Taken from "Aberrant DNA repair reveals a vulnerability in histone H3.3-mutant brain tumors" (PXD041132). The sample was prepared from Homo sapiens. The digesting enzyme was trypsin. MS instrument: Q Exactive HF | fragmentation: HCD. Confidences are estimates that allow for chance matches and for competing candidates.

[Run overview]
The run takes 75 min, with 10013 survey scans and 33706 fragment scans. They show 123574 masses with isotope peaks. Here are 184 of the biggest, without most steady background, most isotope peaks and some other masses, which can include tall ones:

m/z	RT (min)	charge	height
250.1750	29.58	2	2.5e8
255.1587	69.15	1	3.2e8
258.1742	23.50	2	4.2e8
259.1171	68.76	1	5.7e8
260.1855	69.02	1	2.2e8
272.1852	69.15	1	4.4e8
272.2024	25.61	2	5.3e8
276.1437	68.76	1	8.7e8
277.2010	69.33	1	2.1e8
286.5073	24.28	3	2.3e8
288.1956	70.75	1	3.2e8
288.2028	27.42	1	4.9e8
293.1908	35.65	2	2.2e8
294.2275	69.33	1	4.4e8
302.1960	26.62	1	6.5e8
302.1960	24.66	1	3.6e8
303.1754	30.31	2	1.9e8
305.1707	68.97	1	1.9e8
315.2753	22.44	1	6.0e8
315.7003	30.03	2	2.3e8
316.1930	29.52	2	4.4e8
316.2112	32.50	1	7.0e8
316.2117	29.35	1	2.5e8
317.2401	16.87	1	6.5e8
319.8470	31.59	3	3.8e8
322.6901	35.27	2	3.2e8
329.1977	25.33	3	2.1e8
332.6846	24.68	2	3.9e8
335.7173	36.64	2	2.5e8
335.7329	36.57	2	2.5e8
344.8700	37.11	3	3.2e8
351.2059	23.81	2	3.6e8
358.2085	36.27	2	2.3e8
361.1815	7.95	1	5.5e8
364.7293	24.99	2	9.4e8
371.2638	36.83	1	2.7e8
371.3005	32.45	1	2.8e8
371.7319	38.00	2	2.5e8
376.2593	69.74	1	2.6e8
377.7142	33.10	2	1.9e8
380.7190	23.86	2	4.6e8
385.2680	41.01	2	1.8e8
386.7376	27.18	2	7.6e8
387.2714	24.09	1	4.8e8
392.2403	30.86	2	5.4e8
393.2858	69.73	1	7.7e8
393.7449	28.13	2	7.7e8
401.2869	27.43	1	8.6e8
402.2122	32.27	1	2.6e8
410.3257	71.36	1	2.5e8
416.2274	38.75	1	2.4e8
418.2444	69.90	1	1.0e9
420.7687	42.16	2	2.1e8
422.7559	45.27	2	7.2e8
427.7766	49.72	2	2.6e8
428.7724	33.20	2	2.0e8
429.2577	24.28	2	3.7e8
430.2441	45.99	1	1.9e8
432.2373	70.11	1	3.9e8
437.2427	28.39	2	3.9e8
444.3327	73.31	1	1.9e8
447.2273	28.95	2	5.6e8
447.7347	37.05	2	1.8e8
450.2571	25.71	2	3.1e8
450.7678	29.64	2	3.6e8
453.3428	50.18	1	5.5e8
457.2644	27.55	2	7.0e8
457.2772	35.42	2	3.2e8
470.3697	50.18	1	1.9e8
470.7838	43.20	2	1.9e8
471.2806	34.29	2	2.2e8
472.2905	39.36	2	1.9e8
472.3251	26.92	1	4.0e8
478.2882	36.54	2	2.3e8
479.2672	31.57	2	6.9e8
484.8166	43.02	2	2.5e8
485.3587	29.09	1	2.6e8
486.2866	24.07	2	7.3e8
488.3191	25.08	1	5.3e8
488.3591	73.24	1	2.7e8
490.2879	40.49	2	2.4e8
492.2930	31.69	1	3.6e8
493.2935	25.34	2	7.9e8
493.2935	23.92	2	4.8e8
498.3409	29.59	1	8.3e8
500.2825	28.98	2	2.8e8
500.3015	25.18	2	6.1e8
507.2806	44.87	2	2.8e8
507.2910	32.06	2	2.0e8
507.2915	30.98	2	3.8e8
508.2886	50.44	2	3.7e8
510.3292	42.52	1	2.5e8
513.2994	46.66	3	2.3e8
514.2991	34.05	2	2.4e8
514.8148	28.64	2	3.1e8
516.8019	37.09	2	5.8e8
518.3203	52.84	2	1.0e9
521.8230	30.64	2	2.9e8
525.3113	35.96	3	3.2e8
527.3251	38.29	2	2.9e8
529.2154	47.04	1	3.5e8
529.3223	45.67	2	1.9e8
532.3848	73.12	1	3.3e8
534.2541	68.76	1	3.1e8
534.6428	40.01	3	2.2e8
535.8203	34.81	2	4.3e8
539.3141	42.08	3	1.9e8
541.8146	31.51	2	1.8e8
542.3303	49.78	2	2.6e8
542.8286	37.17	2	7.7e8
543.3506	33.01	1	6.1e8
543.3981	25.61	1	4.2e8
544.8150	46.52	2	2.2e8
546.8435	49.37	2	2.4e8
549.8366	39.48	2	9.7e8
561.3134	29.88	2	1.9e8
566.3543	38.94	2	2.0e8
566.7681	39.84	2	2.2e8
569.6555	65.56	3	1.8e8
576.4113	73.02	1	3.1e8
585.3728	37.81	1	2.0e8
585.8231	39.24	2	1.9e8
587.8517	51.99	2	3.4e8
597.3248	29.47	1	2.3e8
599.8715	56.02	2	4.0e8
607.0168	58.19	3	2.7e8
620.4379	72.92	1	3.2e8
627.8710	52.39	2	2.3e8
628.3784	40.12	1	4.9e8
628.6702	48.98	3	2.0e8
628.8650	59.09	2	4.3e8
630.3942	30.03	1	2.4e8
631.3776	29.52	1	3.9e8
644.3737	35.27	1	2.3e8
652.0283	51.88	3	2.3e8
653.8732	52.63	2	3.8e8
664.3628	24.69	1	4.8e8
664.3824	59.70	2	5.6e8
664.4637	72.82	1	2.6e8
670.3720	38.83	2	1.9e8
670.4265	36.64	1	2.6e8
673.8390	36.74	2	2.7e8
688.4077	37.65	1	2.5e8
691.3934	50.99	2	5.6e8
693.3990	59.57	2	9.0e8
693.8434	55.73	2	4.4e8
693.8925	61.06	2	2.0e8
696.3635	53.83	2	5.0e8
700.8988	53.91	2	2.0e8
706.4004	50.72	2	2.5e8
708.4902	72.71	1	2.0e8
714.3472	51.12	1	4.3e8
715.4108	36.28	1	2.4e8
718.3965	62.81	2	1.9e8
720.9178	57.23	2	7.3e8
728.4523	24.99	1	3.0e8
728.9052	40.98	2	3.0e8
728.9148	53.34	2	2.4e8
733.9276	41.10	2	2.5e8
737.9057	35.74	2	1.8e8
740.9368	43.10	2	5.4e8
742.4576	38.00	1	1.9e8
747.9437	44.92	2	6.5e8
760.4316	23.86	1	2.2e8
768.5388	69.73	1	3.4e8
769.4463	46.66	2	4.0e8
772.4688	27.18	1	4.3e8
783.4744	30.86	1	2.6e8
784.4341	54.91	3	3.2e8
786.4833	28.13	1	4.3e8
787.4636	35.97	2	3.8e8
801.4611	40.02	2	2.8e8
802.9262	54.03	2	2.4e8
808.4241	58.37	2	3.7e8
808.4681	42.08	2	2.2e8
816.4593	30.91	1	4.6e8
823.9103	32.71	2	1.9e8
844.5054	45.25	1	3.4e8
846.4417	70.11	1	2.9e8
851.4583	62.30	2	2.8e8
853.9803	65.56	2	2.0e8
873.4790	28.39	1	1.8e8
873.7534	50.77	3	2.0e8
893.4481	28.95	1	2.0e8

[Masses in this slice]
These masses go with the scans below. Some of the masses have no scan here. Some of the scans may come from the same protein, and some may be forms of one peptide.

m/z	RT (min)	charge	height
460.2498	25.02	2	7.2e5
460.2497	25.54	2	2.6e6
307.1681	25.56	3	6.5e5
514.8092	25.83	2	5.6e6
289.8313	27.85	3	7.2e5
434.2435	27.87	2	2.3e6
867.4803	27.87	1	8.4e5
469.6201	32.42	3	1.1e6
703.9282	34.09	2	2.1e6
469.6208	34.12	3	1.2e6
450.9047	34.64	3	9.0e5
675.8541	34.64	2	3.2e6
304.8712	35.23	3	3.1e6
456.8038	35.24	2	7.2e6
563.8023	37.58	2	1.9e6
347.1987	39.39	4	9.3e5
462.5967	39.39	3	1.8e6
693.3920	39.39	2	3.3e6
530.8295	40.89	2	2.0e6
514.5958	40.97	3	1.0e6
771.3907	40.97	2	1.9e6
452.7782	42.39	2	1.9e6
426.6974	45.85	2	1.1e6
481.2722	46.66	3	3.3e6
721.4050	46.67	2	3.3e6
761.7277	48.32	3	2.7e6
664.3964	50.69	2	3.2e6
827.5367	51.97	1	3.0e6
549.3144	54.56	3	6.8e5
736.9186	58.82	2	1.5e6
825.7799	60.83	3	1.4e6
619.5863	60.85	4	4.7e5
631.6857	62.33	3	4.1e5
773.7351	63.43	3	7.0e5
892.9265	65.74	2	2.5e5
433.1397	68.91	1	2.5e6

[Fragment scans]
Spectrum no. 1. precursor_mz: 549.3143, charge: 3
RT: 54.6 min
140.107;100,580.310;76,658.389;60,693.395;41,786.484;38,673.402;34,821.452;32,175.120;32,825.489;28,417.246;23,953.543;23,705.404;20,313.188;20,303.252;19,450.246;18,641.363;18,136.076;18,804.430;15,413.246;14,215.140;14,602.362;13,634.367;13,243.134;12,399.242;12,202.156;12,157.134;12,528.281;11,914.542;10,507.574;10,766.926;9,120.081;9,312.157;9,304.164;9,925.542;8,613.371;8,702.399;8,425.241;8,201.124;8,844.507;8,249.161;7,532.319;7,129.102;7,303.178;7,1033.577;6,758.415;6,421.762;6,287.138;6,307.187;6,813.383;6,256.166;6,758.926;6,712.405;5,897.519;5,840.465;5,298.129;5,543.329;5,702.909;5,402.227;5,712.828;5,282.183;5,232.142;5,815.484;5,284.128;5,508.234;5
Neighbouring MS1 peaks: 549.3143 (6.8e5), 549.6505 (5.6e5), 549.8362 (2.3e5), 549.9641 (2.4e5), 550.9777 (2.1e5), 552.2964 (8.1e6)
Peak annotations:
175.120 → y1
304.164 → y2
417.246 → y3
580.310 → y4
693.395 → y5
821.452 → y6
702.399 → y10++
766.926 → y11++
243.134 → b2
528.281 → b4
641.363 → b5
825.489 → b6
413.246 → b6++
953.543 → b7
287.138 → y2-NH3
804.430 → y6-NH3
402.227 → y6-H2O++
758.415 → y11-NH3++
215.140 → a2
613.371 → a5
313.188 → K(prop)Q internal
136.076 → imm Y
Proposed sequence: LERELK(prop)QLYLER
Chance of being right: 0.90
Protein: Actin-related protein 2 (ACTR2, P61160)

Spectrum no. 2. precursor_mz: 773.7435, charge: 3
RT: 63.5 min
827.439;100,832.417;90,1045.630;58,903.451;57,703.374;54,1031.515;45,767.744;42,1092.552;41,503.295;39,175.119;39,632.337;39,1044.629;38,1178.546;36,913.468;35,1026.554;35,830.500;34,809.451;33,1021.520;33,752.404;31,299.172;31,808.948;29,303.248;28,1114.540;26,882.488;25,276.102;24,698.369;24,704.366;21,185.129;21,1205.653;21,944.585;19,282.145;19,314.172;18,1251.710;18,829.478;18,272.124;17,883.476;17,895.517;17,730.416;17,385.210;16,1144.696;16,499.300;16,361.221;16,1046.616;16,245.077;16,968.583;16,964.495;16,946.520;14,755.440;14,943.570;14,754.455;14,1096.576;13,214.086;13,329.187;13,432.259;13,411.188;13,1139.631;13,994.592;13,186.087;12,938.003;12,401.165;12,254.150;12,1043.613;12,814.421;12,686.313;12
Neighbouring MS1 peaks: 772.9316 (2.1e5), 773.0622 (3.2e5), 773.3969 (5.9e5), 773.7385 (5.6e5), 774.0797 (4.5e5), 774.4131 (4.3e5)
Peak annotations:
175.119 → y1
827.439 → y7
964.495 → y8
1021.520 → y9
1092.552 → y10
1205.653 → y11
752.404 → y13++
808.948 → y14++
882.488 → y15++
946.520 → y16++
186.087 → b2
299.172 → b3
938.003 → y16-NH3++
282.145 → b3-NH3
411.188 → b4-NH3
686.313 → b6-NH3
1096.576 → b9-H2O
767.744 → parent-H2O+++
809.451 → y14++ M+1
Proposed sequence: QGLEQFINK(prop)IAGHPLAQNER
Chance of being right: 0.85
Protein: Sorting nexin-12 (SNX12, Q9UMY4)

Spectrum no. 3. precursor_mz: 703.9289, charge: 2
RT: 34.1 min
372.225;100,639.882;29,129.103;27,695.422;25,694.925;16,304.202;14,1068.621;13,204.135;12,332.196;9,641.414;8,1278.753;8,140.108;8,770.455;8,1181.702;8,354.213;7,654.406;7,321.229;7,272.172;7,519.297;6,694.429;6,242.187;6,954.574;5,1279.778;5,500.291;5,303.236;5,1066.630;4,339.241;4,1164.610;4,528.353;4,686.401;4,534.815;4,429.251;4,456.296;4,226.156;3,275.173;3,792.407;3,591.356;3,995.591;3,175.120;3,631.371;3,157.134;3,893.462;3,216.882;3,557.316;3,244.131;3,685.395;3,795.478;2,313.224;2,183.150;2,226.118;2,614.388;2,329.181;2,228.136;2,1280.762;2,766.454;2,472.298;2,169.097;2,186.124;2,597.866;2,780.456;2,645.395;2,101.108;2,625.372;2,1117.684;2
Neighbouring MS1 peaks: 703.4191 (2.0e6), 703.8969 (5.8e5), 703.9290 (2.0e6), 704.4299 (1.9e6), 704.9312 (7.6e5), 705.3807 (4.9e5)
Peak annotations:
175.120 → y1
272.172 → y2
456.296 → y3
641.414 → y5
770.455 → y6
954.574 → y7
1068.621 → y8
534.815 → y8++
1181.702 → y9
591.356 → y9++
1278.753 → y10
639.882 → y10++
226.156 → b2
339.241 → b3
766.454 → b6
631.371 → y10-NH3++
321.229 → b3-H2O
1117.684 → b9-H2O
101.108 → a1
694.925 → parent-H2O++
695.422 → parent-NH3++
Proposed sequence: KPLNK(prop)EGKK(prop)PR
Chance of being right: 0.85
Protein: Small ribosomal subunit protein eS6 (RPS6, P62753)

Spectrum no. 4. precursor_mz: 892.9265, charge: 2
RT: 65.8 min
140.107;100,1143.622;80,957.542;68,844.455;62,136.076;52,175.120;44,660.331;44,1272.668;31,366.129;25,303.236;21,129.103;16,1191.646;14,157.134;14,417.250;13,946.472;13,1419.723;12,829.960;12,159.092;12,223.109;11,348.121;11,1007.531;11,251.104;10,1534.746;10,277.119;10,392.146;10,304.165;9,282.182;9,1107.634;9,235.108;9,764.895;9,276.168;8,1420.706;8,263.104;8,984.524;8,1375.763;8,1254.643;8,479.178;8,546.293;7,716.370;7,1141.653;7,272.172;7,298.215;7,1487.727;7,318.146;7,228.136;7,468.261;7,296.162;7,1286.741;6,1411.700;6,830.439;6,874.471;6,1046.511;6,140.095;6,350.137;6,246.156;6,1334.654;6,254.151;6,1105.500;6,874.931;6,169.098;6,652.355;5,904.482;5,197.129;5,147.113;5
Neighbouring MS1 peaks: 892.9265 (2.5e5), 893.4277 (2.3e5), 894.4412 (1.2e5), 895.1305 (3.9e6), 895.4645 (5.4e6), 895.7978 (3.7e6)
Peak annotations:
175.120 → y1
304.165 → y2
417.250 → y3
546.293 → y4
660.331 → y5
844.455 → y6
957.542 → y7
1143.622 → y8
1272.668 → y9
1419.723 → y10
1534.746 → y11
251.104 → b2
366.129 → b3
1254.643 → y9-H2O
348.121 → b3-H2O
223.109 → a2
235.108 → DF-CO internal
263.104 → DF internal
277.119 → FE internal
298.215 → LK(prop) internal
350.137 → SDF internal
392.146 → DFE internal
479.178 → SDFE internal
136.076 → imm Y
159.092 → imm W
Proposed sequence: YSDFEWLK(prop)NELER
Chance of being right: 0.90
Protein: Sorting nexin-12 (SNX12, Q9UMY4)

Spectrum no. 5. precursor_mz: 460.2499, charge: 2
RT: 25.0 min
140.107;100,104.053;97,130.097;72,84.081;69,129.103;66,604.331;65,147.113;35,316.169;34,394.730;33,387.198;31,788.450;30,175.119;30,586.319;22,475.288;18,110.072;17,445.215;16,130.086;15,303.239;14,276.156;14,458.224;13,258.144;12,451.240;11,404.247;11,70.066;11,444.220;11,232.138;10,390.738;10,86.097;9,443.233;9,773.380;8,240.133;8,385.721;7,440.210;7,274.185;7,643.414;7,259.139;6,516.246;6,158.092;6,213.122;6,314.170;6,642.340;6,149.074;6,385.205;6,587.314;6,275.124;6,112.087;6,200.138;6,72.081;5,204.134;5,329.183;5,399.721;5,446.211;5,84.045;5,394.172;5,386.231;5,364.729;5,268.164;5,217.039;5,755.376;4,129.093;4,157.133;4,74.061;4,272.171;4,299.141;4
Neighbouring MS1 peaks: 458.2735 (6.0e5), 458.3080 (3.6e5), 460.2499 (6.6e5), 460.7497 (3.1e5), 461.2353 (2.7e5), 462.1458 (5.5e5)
Peak annotations:
147.113 → y1
276.156 → y2
404.247 → y3
475.288 → y4
604.331 → y5
788.450 → y6
394.730 → y6++
316.169 → b2
445.215 → b3
516.246 → b4
773.380 → b6
387.198 → b6++
129.103 → y1-H2O
130.086 → y1-NH3
258.144 → y2-H2O
586.319 → y5-H2O
385.721 → y6-H2O++
299.141 → b2-NH3
755.376 → b6-H2O
451.240 → parent-H2O++
200.138 → AK internal
314.170 → K(prop)E internal
329.183 → EAK internal
458.224 → EAKE internal
84.045 → imm E-H2O
84.081 → imm K-NH3
104.053 → imm M
Proposed sequence: MK(prop)EAKEK
Chance of being right: 0.90
Protein: Small ribosomal subunit protein eS6 (RPS6, P62753)

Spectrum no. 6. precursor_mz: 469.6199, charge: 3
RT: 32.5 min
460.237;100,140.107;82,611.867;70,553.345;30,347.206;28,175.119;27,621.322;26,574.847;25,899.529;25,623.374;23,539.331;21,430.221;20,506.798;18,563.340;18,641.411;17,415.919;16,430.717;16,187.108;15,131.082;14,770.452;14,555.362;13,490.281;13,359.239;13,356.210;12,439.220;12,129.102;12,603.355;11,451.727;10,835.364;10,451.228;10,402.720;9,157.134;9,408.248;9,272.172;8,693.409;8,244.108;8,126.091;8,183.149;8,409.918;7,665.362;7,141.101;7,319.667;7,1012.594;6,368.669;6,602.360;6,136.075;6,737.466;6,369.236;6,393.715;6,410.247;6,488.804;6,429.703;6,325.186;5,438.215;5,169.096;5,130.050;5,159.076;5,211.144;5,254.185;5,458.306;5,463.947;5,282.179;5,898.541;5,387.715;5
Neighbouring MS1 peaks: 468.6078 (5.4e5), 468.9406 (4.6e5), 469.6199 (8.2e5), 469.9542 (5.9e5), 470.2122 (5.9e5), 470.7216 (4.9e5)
Peak annotations:
175.119 → y1
272.172 → y2
641.411 → y5
770.452 → y6
898.541 → y7
1012.594 → y8
506.798 → y8++
563.340 → y9++
611.867 → y10++
408.248 → y10+++
282.179 → b2
603.355 → y10-NH3++
157.134 → a1
254.185 → a2
463.947 → parent-NH3+++
325.186 → PLN internal
Proposed sequence: K(prop)PLNKEGK(prop)KPR
Chance of being right: 0.50
Could also be: K(prop)PLNKEGKK(prop)PR, probability 0.40
These differ only in where the modification sits.
Protein: Small ribosomal subunit protein eS6 (RPS6, P62753)

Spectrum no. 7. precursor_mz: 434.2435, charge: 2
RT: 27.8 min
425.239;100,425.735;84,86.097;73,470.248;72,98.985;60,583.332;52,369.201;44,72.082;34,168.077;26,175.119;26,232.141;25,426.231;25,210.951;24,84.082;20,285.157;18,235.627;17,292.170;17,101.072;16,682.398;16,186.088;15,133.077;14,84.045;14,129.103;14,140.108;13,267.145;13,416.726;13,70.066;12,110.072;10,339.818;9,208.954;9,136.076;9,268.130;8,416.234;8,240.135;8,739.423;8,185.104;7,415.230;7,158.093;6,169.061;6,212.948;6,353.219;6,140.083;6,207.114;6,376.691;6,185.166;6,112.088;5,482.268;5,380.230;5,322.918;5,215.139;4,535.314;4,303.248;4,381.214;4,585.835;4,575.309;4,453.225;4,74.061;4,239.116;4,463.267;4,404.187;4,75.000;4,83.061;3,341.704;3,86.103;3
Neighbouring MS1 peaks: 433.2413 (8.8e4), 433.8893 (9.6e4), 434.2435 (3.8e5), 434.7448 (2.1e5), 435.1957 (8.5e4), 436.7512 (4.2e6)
Peak annotations:
175.119 → y1
232.141 → y2
369.201 → y3
470.248 → y4
235.627 → y4++
583.332 → y5
292.170 → y5++
682.398 → y6
341.704 → y6++
739.423 → y7
186.088 → b2
285.157 → b3
453.225 → y4-NH3
168.077 → b2-H2O
169.061 → b2-NH3
267.145 → b3-H2O
268.130 → b3-NH3
380.230 → b4-H2O
381.214 → b4-NH3
101.072 → a1
158.093 → a2
425.239 → parent-H2O++
425.735 → parent-NH3++
215.139 → LT internal
239.116 → TH internal
72.082 → imm V
74.061 → imm T
84.045 → imm Q-NH3
86.097 → imm L/I
110.072 → imm H
112.088 → imm R-NH3
Proposed sequence: QGVLTHGR
Chance of being right: 0.99
Protein: Small ribosomal subunit protein eS6 (RPS6, P62753)

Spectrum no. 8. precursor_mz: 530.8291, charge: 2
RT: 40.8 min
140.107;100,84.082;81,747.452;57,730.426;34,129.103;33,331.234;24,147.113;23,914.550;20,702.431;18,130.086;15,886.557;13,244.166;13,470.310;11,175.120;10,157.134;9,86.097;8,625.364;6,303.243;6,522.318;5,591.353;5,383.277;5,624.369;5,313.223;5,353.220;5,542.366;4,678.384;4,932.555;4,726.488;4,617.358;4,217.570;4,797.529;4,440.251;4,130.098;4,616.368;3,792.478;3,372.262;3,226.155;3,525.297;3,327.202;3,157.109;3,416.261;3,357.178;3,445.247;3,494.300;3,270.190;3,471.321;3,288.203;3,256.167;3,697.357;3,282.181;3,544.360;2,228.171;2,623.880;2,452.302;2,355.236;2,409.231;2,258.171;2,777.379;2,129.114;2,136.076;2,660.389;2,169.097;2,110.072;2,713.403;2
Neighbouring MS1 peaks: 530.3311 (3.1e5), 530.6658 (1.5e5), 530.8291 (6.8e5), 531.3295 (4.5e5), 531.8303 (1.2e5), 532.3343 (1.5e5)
Peak annotations:
147.113 → y1
331.234 → y2
494.300 → y3
591.353 → y4
678.384 → y5
270.190 → b2
383.277 → b3
470.310 → b4
730.426 → b6
914.550 → b7
129.103 → y1-H2O
130.086 → y1-NH3
313.223 → y2-H2O
452.302 → b4-H2O
713.403 → b6-NH3
129.114 → a1
702.431 → a6
886.557 → a7
522.318 → parent-NH3++
445.247 → PYK(prop) internal
84.082 → imm K-NH3
86.097 → imm L/I
136.076 → imm Y
Proposed sequence: RLISPYK(prop)K
Chance of being right: 0.90
Protein: Histone acetyltransferase type B catalytic subunit (HAT1, O14929)

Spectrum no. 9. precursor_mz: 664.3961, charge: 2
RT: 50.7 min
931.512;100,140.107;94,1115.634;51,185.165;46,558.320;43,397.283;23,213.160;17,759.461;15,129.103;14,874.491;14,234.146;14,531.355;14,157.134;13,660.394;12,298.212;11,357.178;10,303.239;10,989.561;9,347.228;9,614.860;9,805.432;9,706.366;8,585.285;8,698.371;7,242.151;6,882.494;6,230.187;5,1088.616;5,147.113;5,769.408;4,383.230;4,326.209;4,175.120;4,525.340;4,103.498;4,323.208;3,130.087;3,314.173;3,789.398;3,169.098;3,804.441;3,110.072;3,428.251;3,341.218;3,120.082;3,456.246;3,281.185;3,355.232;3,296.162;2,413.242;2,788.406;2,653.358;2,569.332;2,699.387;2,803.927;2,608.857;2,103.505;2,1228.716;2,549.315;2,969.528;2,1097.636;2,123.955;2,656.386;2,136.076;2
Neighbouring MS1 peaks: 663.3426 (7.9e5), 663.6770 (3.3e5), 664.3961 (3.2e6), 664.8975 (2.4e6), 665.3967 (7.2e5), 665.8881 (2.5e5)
Peak annotations:
147.113 → y1
234.146 → y2
347.228 → y3
531.355 → y4
660.394 → y5
759.461 → y6
874.491 → y7
931.512 → y8
1115.634 → y9
558.320 → y9++
1228.716 → y10
614.860 → y10++
213.160 → b2
397.283 → b3
569.332 → b5
129.103 → y1-H2O
130.087 → y1-NH3
549.315 → y9-H2O++
185.165 → a2
242.151 → K(prop)G internal
296.162 → EK(prop)-H2O internal
298.212 → LK(prop) internal
314.173 → EK(prop) internal
357.178 → K(prop)GD internal
413.242 → VEK(prop) internal
456.246 → K(prop)GDV internal
Proposed sequence: VLK(prop)GDVEK(prop)LSK
Chance of being right: 0.90
Protein: Actin-related protein 2 (ACTR2, P61160)

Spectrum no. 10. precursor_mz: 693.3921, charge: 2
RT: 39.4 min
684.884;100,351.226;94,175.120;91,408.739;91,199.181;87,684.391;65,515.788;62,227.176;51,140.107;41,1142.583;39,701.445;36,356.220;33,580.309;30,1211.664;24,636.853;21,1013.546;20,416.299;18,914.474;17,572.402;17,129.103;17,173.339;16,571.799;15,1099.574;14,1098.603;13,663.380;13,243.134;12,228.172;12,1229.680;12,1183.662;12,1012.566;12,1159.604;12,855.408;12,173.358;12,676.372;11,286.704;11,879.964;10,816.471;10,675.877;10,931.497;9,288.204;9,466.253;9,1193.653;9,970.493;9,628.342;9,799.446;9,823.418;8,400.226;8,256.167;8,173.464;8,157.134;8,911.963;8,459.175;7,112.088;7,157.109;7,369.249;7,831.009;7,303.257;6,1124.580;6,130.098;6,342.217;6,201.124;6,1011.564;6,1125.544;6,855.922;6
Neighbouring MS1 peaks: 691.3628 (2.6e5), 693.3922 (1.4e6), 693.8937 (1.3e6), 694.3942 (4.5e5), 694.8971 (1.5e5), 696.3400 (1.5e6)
Peak annotations:
175.120 → y1
288.204 → y2
416.299 → y3
572.402 → y4
701.445 → y5
351.226 → y5++
816.471 → y6
408.739 → y6++
931.497 → y7
466.253 → y7++
515.788 → y8++
1159.604 → y9
580.309 → y9++
636.853 → y10++
227.176 → b2
356.220 → b3
970.493 → b8
1211.664 → b10
157.109 → y1-H2O
342.217 → y5-H2O++
799.446 → y6-NH3
400.226 → y6-NH3++
914.474 → y7-NH3
1013.546 → y8-NH3
1142.583 → y9-NH3
571.799 → y9-NH3++
628.342 → y10-NH3++
1193.653 → b10-H2O
199.181 → a2
684.391 → parent-H2O++
684.884 → parent-NH3++
243.134 → IE internal
459.175 → EVDD internal
112.088 → imm R-NH3
Proposed sequence: LIEVDDERKLR
Chance of being right: 0.99
Protein: Small ribosomal subunit protein eS6 (RPS6, P62753)

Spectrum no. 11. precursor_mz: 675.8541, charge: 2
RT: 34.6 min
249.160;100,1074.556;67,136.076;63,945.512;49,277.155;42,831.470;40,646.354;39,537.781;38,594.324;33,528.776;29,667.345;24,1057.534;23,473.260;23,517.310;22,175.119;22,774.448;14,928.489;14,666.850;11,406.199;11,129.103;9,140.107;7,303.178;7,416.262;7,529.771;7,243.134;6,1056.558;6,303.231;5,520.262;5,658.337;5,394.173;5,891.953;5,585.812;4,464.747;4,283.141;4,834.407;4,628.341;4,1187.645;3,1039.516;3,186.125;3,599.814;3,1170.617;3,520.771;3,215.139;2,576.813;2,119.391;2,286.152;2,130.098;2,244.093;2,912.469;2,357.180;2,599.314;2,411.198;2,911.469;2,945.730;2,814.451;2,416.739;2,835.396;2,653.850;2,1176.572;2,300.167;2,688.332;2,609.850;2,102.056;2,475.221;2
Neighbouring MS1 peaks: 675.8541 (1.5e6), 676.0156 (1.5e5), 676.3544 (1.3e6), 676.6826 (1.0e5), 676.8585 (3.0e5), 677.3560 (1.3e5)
Peak annotations:
175.119 → y1
303.178 → y2
416.262 → y3
517.310 → y4
646.354 → y5
774.448 → y6
831.470 → y7
945.512 → y8
473.260 → y8++
1074.556 → y9
537.781 → y9++
1187.645 → y10
594.324 → y10++
277.155 → b2
406.199 → b3
834.407 → b7
286.152 → y2-NH3
628.341 → y5-H2O
814.451 → y7-NH3
928.489 → y8-NH3
464.747 → y8-NH3++
1057.534 → y9-NH3
528.776 → y9-H2O++
1170.617 → y10-NH3
585.812 → y10-NH3++
688.332 → b6-NH3
249.160 → a2
666.850 → parent-H2O++
667.345 → parent-NH3++
186.125 → GK internal
215.139 → TL internal
243.134 → LE internal
244.093 → EN internal
300.167 → NGK internal
357.180 → LEN internal
102.056 → imm E
136.076 → imm Y
Proposed sequence: YLENGKETLQR
Chance of being right: 0.99
Protein: HLA class I histocompatibility antigen, C alpha chain (HLA-C, P10321) (or a close relative)

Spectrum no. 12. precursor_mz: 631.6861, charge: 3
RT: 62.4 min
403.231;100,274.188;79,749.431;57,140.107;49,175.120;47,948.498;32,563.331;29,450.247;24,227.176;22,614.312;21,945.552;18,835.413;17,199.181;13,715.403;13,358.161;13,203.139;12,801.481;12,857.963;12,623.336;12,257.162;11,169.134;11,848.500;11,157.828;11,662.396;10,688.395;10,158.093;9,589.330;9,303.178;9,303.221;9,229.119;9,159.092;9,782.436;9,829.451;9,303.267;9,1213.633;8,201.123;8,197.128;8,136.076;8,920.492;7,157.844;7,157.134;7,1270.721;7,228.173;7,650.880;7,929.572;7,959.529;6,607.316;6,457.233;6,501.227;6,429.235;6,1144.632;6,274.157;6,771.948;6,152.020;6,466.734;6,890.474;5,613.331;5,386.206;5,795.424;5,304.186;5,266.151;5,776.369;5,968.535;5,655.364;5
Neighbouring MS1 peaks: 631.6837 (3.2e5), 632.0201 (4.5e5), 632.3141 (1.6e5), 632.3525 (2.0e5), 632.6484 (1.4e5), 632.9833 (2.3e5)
Peak annotations:
175.120 → y1
303.178 → y3
450.247 → y4
563.331 → y5
662.396 → y6
749.431 → y7
848.500 → y8
945.552 → y9
1270.721 → y12
623.336 → b5
835.413 → b7
948.498 → b8
158.093 → y1-NH3
1213.633 → b11-H2O
Proposed sequence: IGK(prop)MHPDIPVSVIFGAR
Chance of being right: 0.90
Protein: 1-acylglycerol-3-phosphate O-acyltransferase ABHD5 (ABHD5, Q8WTS1)

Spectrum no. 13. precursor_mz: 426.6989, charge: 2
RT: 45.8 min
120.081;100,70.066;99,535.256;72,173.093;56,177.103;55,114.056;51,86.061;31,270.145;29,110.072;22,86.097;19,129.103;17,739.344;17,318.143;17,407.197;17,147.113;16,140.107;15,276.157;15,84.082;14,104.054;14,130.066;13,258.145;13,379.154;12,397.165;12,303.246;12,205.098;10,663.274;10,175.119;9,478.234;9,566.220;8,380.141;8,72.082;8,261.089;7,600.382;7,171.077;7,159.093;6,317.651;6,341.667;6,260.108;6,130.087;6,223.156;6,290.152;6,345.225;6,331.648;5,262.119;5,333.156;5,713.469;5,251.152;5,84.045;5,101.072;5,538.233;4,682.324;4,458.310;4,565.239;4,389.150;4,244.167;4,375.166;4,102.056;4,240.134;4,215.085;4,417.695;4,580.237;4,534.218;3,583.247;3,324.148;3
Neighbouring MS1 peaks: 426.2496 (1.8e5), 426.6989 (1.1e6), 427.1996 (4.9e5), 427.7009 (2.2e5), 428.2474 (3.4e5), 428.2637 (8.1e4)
Peak annotations:
147.113 → y1
276.157 → y2
407.197 → y3
478.234 → y4
535.256 → y5
682.324 → y6
341.667 → y6++
739.344 → y7
114.056 → b1
171.077 → b2
318.143 → b3
375.166 → b4
129.103 → y1-H2O
130.087 → y1-NH3
258.145 → y2-H2O
333.156 → y6-NH3++
86.061 → a1
290.152 → a3
417.695 → parent-H2O++
177.103 → GF-CO internal
205.098 → GF internal
260.108 → GAM internal
261.089 → ME internal
262.119 → GFG internal
389.150 → GAME internal
84.045 → imm E-H2O
84.082 → imm K-NH3
102.056 → imm E
104.054 → imm M
120.081 → imm F
Proposed sequence: (ac)-AGFGAMEK
Chance of being right: 0.99
Protein: Histone acetyltransferase type B catalytic subunit (HAT1, O14929)

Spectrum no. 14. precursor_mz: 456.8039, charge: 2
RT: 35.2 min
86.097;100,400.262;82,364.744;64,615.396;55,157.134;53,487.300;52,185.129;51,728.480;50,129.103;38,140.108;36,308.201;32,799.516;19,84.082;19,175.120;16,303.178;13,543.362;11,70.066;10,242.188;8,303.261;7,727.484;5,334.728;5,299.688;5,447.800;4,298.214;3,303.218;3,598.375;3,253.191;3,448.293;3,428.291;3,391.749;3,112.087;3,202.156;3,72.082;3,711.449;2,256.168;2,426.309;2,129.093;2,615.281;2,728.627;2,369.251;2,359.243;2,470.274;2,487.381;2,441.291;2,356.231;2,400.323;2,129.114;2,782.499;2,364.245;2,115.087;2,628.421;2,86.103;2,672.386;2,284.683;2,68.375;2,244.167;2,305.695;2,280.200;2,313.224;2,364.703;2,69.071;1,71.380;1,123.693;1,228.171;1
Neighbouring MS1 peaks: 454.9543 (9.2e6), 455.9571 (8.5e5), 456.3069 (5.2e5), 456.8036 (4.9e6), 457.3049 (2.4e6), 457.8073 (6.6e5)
Peak annotations:
175.120 → y1
303.178 → y2
487.300 → y3
615.396 → y4
308.201 → y4++
728.480 → y5
364.744 → y5++
799.516 → y6
400.262 → y6++
185.129 → b2
298.214 → b3
426.309 → b4
470.274 → y3-NH3
598.375 → y4-NH3
299.688 → y4-NH3++
711.449 → y5-NH3
356.231 → y5-NH3++
391.749 → y6-NH3++
280.200 → b3-H2O
157.134 → a2
447.800 → parent-H2O++
448.293 → parent-NH3++
242.188 → LK internal
313.224 → KK(prop) internal
84.082 → imm K-NH3
86.097 → imm L/I
112.087 → imm R-NH3
129.114 → imm R
Proposed sequence: IALKK(prop)QR
Chance of being right: 0.90
Protein: Small ribosomal subunit protein eS6 (RPS6, P62753)

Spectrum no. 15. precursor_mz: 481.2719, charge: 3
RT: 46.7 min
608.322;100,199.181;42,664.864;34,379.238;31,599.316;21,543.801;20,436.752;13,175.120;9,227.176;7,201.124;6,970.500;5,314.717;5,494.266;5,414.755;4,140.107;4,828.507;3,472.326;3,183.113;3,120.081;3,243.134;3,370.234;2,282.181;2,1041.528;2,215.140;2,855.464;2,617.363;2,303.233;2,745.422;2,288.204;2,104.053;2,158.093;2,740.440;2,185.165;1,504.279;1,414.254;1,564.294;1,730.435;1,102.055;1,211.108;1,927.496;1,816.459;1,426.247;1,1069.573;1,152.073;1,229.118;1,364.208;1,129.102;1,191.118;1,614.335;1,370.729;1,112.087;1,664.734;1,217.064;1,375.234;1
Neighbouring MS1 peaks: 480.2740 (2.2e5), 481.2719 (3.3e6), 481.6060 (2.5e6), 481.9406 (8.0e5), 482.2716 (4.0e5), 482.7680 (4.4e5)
Relative to scan 10, the neutral mass is about 56.02 Da heavier. The peaks in common include that scan's b2, y1 and y2. Shifted by that mass, divided by the ion's charge: that scan's y3 to 472.326, y5++ to 379.238, y6++ to 436.752, y7++ to 494.266, y8++ to 543.801.
Peak annotations:
175.120 → y1
288.204 → y2
472.326 → y3
314.717 → y4++
379.238 → y5++
436.752 → y6++
494.266 → y7++
543.801 → y8++
608.322 → y9++
664.864 → y10++
227.176 → b2
158.093 → y1-NH3
740.440 → y5-NH3
370.234 → y5-H2O++
370.729 → y5-NH3++
855.464 → y6-NH3
1069.573 → y8-NH3
599.316 → y9-H2O++
199.181 → a2
201.124 → EV-CO internal
211.108 → EV-H2O internal
215.140 → IE-CO internal
229.118 → EV internal
243.134 → IE internal
102.055 → imm E
112.087 → imm R-NH3
Proposed sequence: LIEVDDERK(prop)LR
Chance of being right: 0.85
Protein: Small ribosomal subunit protein eS6 (RPS6, P62753)

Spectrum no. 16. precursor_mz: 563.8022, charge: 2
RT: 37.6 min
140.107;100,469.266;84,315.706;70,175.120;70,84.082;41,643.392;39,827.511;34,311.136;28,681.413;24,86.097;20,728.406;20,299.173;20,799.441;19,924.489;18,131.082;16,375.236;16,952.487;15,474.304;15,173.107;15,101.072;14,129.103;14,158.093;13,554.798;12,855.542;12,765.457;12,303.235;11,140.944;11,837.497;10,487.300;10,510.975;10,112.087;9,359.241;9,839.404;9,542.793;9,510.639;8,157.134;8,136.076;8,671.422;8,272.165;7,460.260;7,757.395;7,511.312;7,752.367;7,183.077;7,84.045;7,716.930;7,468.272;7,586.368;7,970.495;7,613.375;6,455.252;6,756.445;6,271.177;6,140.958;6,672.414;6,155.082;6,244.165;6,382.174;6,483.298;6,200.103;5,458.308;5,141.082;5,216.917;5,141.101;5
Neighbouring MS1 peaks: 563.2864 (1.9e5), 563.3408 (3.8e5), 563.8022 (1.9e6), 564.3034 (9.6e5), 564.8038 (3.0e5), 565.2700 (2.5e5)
Peak annotations:
175.120 → y1
375.236 → y3
474.304 → y4
315.706 → y5++
183.077 → b2
311.136 → b3
382.174 → b4
752.367 → b7
839.404 → b8
952.487 → b9
158.093 → y1-NH3
271.177 → y2-NH3
613.375 → y5-NH3
728.406 → y6-NH3
799.441 → y7-NH3
84.045 → a1
155.082 → a2
924.489 → a9
554.798 → parent-H2O++
86.097 → imm L/I
101.072 → imm Q
112.087 → imm R-NH3
Proposed sequence: (pyro)-QAQADRVSLR
Chance of being right: 0.99
Protein: HLA class I histocompatibility antigen, C alpha chain (HLA-C, P10321)

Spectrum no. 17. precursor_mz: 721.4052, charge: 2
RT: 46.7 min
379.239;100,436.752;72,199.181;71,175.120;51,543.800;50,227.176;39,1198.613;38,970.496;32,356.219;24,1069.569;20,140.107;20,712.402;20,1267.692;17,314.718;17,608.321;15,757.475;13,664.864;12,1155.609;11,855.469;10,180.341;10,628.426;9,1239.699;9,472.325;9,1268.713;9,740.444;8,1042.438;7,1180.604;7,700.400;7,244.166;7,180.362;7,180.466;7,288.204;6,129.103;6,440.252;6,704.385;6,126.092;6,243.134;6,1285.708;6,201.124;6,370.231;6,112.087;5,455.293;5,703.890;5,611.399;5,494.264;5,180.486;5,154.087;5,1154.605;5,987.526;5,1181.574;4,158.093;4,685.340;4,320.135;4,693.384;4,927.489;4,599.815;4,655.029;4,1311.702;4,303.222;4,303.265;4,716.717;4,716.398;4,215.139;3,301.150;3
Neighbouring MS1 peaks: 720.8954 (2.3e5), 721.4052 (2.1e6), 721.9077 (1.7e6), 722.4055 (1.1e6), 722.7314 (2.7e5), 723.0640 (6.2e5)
The same neutral mass as scan 15, in a different charge state and at about the same time. The peaks in common include that scan's y2, y3, y5++, y6++, y7++, y8++, y9++ and y10++.
Peak annotations:
175.120 → y1
288.204 → y2
472.325 → y3
628.426 → y4
757.475 → y5
379.239 → y5++
436.752 → y6++
987.526 → y7
494.264 → y7++
543.800 → y8++
608.321 → y9++
664.864 → y10++
227.176 → b2
356.219 → b3
455.293 → b4
685.340 → b6
970.496 → b8
1154.605 → b9
1267.692 → b10
158.093 → y1-NH3
611.399 → y4-NH3
740.444 → y5-NH3
370.231 → y5-H2O++
855.469 → y6-NH3
1069.569 → y8-NH3
1198.613 → y9-NH3
1311.702 → y10-NH3
199.181 → a2
1239.699 → a10
712.402 → parent-H2O++
215.139 → IE-CO internal
243.134 → IE internal
112.087 → imm R-NH3
Proposed sequence: LIEVDDERK(prop)LR
Chance of being right: 0.90
Protein: Small ribosomal subunit protein eS6 (RPS6, P62753)

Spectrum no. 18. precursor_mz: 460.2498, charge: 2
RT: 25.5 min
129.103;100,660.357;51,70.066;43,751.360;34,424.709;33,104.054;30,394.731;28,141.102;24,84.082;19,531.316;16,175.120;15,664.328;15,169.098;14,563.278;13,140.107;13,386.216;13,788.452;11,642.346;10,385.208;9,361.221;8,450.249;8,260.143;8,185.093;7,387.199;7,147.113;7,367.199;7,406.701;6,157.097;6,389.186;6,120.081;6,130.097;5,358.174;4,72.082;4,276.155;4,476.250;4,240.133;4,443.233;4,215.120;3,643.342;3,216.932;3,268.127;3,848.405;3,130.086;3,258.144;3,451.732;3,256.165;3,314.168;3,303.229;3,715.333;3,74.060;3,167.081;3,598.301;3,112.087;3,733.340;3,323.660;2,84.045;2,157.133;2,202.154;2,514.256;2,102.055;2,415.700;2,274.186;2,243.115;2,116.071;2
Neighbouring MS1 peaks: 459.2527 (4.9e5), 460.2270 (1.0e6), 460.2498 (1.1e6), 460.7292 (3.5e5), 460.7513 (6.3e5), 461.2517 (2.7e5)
Same precursor as scan 5 and at about the same time. A modification may sit on another residue here, which would move the fragments between the two sites. Recurring here: that scan's b6++, y1, y2, y6 and y6++.
Peak annotations:
147.113 → y1
276.155 → y2
531.316 → y4
660.357 → y5
788.452 → y6
394.731 → y6++
260.143 → b2
389.186 → b3
387.199 → b6++
129.103 → y1-H2O
130.086 → y1-NH3
258.144 → y2-H2O
642.346 → y5-H2O
386.216 → y6-NH3++
243.115 → b2-NH3
451.732 → parent-NH3++
367.199 → EAK(prop)-H2O internal
385.208 → EAK(prop) internal
84.045 → imm E-H2O
84.082 → imm K-NH3
102.055 → imm E
104.054 → imm M
Proposed sequence: MKEAK(prop)EK
Chance of being right: 0.85
Protein: Small ribosomal subunit protein eS6 (RPS6, P62753)

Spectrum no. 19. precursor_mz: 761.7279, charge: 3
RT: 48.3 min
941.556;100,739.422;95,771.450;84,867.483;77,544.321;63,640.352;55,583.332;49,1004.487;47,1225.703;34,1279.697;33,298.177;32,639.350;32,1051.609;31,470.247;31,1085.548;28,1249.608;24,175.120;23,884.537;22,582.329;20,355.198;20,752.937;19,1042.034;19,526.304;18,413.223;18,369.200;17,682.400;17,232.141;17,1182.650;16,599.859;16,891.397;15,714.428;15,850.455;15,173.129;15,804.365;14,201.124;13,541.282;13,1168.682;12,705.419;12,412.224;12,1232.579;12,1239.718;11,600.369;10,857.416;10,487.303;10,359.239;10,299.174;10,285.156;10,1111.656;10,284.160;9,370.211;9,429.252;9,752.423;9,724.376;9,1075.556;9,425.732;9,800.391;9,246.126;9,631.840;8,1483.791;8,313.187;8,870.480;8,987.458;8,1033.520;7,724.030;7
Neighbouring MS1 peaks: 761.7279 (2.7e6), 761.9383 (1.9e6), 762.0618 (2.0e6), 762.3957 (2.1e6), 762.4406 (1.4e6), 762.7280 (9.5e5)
Against scan 7, this peptide measures about 1415.69 Da heavier. The peaks in common include that scan's y1, y2, y3, y4, y5, y6 and y7.
Peak annotations:
175.120 → y1
232.141 → y2
369.200 → y3
470.247 → y4
583.332 → y5
682.400 → y6
739.422 → y7
370.211 → y7++
867.483 → y8
1051.609 → y9
526.304 → y9++
1182.650 → y10
1279.697 → y11
640.352 → y11++
1483.791 → y13
870.480 → y15++
1042.034 → y19++
1085.548 → y20++
724.030 → y20+++
201.124 → b2
800.391 → b8
857.416 → b9
1004.487 → b10
1232.579 → b12
850.455 → y8-NH3
425.732 → y8-NH3++
631.840 → y11-NH3++
1033.520 → y19-NH3++
987.458 → b10-NH3
173.129 → a2
285.156 → QGV internal
313.187 → K(prop)Q internal
413.223 → PMK(prop) internal
541.282 → PMK(prop)Q internal
Proposed sequence: ISGGNDKQGFPMK(prop)QGVLTHGR
Chance of being right: 0.90
Protein: Small ribosomal subunit protein eS6 (RPS6, P62753)

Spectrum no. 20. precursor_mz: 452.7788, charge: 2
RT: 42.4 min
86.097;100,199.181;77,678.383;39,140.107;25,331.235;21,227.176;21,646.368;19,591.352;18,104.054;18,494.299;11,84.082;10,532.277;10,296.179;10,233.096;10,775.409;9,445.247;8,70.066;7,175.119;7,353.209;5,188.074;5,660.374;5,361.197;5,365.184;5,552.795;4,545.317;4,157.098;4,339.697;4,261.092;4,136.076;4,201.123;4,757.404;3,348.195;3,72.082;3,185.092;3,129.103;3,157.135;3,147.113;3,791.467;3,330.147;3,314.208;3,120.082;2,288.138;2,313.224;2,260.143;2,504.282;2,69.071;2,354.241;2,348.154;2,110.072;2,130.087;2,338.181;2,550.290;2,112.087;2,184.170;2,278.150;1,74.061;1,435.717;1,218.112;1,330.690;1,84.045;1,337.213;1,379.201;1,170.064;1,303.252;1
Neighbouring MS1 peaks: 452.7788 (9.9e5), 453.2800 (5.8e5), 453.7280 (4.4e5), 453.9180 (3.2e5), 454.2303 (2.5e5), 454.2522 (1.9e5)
Compared with scan 8, this peptide measures about 156.10 Da lighter. Shared peaks include scan 8's y1, y2, y3, y4 and y5. Moved by the same mass: scan 8's b3 to 227.176 (b2 here), b4 to 314.208 (b3 here).
Peak annotations:
147.113 → y1
331.235 → y2
494.299 → y3
591.352 → y4
296.179 → y4++
678.383 → y5
339.697 → y5++
791.467 → y6
227.176 → b2
314.208 → b3
129.103 → y1-H2O
130.087 → y1-NH3
313.224 → y2-H2O
660.374 → y5-H2O
330.690 → y5-H2O++
199.181 → a2
157.098 → SP-CO internal
185.092 → SP internal
201.123 → IS internal
330.147 → SPY-H2O internal
348.154 → SPY internal
348.195 → YK(prop) internal
445.247 → PYK(prop) internal
532.277 → SPYK(prop) internal
70.066 → imm P
84.082 → imm K-NH3
86.097 → imm L/I
136.076 → imm Y
Proposed sequence: LISPYK(prop)K
Chance of being right: 0.90
Protein: Histone acetyltransferase type B catalytic subunit (HAT1, O14929)

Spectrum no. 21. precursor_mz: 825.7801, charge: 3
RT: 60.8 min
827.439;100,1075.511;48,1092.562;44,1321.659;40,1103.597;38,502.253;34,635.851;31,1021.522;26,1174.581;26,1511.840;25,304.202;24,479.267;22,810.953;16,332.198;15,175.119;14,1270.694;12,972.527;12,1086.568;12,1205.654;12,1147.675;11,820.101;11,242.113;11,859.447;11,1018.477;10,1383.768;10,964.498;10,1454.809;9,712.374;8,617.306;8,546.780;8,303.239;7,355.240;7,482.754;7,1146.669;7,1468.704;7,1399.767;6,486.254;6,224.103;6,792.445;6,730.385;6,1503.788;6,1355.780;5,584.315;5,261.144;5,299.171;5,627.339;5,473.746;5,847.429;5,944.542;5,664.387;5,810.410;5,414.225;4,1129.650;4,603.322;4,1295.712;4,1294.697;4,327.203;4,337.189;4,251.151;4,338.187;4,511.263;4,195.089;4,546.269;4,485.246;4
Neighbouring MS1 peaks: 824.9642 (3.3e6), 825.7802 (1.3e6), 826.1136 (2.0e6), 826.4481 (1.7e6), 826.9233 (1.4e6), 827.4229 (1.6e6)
Against scan 2, the neutral mass is about 156.11 Da heavier. Recurring here: that scan's y1, y7, y8, y9, y10 and y11.
Peak annotations:
175.119 → y1
546.269 → y4
617.306 → y5
730.385 → y6
827.439 → y7
414.225 → y7++
964.498 → y8
482.754 → y8++
1021.522 → y9
511.263 → y9++
1092.562 → y10
546.780 → y10++
1205.654 → y11
603.322 → y11++
1503.788 → y13
584.315 → b5
712.374 → b6
859.447 → b7
972.527 → b8
1086.568 → b9
1270.694 → b10
635.851 → b10++
1383.768 → b11
1454.809 → b12
1511.840 → b13
810.410 → y7-NH3
473.746 → y8-H2O++
502.253 → y9-H2O++
1075.511 → y10-NH3
627.339 → b10-NH3++
1355.780 → a11
820.101 → parent-NH3+++
195.089 → GH internal
299.171 → NK(prop) internal
Proposed sequence: RQGLEQFINK(prop)IAGHPLAQNER
Chance of being right: 0.90
Protein: Sorting nexin-12 (SNX12, Q9UMY4)

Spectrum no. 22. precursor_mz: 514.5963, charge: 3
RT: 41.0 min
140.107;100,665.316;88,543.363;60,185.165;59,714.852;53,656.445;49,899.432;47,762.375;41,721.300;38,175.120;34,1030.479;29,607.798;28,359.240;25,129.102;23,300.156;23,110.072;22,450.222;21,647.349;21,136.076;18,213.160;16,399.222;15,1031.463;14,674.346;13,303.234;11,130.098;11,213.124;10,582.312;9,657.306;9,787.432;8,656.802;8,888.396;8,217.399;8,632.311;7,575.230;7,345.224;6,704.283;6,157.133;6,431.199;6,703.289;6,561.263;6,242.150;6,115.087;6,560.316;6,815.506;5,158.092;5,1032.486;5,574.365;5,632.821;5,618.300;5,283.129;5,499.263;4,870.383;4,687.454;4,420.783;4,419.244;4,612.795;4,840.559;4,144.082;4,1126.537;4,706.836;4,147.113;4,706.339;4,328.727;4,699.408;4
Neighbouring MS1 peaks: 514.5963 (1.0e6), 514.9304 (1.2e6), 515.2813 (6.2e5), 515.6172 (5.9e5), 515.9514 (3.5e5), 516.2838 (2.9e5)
Peak annotations:
175.120 → y1
345.224 → y3
560.316 → y5
647.349 → y6
762.375 → y7
899.432 → y8
450.222 → y8++
1030.479 → y9
607.798 → y10++
665.316 → y11++
714.852 → y12++
213.160 → b2
158.092 → y1-NH3
656.802 → y11-NH3++
706.339 → y12-NH3++
185.165 → a2
300.156 → DK(prop) internal
399.222 → VDK(prop) internal
431.199 → DK(prop)M internal
110.072 → imm H
657.306 → y11-NH3++ M+1
706.836 → y12-NH3++ M+1
Proposed sequence: IVDK(prop)MHDSNTGIR
Chance of being right: 0.90
Protein: Pleckstrin-2 (PLEK2, Q9NYT0)

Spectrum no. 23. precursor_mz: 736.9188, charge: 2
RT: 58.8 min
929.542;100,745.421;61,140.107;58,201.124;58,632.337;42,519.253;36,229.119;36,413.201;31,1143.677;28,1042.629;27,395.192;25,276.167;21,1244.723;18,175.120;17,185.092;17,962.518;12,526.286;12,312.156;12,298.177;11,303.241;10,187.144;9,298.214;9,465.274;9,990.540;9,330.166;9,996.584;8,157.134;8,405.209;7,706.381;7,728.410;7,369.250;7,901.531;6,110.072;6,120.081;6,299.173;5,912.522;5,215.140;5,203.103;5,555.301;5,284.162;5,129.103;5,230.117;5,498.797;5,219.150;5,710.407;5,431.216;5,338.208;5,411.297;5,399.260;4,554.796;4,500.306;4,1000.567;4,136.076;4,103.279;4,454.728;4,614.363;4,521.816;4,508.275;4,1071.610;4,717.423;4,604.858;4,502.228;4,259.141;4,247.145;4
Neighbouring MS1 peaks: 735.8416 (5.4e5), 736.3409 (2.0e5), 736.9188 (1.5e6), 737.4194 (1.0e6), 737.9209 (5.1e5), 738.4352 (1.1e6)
Peak annotations:
175.120 → y1
276.167 → y2
405.209 → y3
519.253 → y4
632.337 → y5
745.421 → y6
929.542 → y7
465.274 → y7++
1042.629 → y8
521.816 → y8++
1143.677 → y9
1244.723 → y10
229.119 → b2
330.166 → b3
431.216 → b4
259.141 → y2-NH3
502.228 → y4-NH3
912.522 → y7-NH3
312.156 → b3-H2O
413.201 → b4-H2O
526.286 → b5-H2O
710.407 → b6-H2O
201.124 → a2
185.092 → TT-H2O internal
187.144 → IT-CO internal
203.103 → TT internal
215.140 → IT internal
298.214 → IK(prop) internal
399.260 → TIK(prop) internal
411.297 → IK(prop)L internal
500.306 → TTIK(prop) internal
Proposed sequence: DITTIK(prop)LLNETR
Chance of being right: 0.90
Protein: Peroxisomal biogenesis factor 3 (PEX3, P56589)

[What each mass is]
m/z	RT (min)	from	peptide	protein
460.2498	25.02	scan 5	MK(prop)EAKEK	RPS6
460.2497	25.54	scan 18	MKEAK(prop)EK	RPS6
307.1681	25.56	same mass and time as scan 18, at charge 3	MKEAK(prop)EK	RPS6
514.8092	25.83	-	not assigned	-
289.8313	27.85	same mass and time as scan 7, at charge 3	QGVLTHGR	RPS6
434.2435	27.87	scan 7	QGVLTHGR	RPS6
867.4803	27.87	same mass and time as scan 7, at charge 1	QGVLTHGR	RPS6
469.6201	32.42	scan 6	K(prop)PLNKEGK(prop)KPR (site uncertain)	RPS6
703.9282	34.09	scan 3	KPLNK(prop)EGKK(prop)PR	RPS6
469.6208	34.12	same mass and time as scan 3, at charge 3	KPLNK(prop)EGKK(prop)PR	RPS6
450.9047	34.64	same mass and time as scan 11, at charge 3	YLENGKETLQR	HLA-C (or a close relative)
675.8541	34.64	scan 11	YLENGKETLQR	HLA-C (or a close relative)
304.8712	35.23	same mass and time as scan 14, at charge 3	IALKK(prop)QR	RPS6
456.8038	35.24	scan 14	IALKK(prop)QR	RPS6
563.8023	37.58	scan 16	(pyro)-QAQADRVSLR	HLA-C
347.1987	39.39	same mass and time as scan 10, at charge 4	LIEVDDERKLR	RPS6
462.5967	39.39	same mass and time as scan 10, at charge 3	LIEVDDERKLR	RPS6
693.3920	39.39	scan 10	LIEVDDERKLR	RPS6
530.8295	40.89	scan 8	RLISPYK(prop)K	HAT1
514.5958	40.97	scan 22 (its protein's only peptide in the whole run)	IVDK(prop)MHDSNTGIR	PLEK2 (rests on one peptide)
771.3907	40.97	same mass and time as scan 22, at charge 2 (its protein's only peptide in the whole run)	IVDK(prop)MHDSNTGIR	PLEK2 (rests on one peptide)
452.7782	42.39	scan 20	LISPYK(prop)K	HAT1
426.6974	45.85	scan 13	(ac)-AGFGAMEK	HAT1
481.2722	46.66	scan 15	LIEVDDERK(prop)LR	RPS6
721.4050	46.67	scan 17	LIEVDDERK(prop)LR	RPS6
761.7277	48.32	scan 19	ISGGNDKQGFPMK(prop)QGVLTHGR	RPS6
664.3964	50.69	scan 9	VLK(prop)GDVEK(prop)LSK	ACTR2
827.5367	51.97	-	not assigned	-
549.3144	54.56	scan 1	LERELK(prop)QLYLER	ACTR2
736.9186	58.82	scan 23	DITTIK(prop)LLNETR	PEX3
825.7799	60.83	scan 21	RQGLEQFINK(prop)IAGHPLAQNER	SNX12
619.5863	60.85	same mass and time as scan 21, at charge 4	RQGLEQFINK(prop)IAGHPLAQNER	SNX12
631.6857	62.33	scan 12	IGK(prop)MHPDIPVSVIFGAR	ABHD5
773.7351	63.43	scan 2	QGLEQFINK(prop)IAGHPLAQNER	SNX12
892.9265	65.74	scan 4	YSDFEWLK(prop)NELER	SNX12
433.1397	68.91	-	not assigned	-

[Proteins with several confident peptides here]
- Scans 1 and 9: 2 peptides of Actin-related protein 2 (ACTR2, P61160). These scans cover residues 317-339 of its 394 residues.
- Scans 2, 4 and 21: 3 peptides of Sorting nexin-12 (SNX12, Q9UMY4). These scans cover residues 72-84 and 120-140 of its 162 residues.
- Scans 3, 5, 6, 7, 10, 14, 15, 17, 18 and 19: 6 peptides of Small ribosomal subunit protein eS6 (RPS6, P62753). These scans cover residues 15-25, 52-72, 160-170, 192-198 and 217-223 of its 249 residues.
- Scans 8, 13 and 20: 3 peptides of Histone acetyltransferase type B catalytic subunit (HAT1, O14929). These scans cover residues 2-9 and 358-365 of its 419 residues.
- Scans 11 and 16: 2 peptides of HLA class I histocompatibility antigen, C alpha chain (HLA-C, P10321). These scans cover residues 94-103 and 195-205 of its 366 residues. 1 of the peptides could also come from a close relative.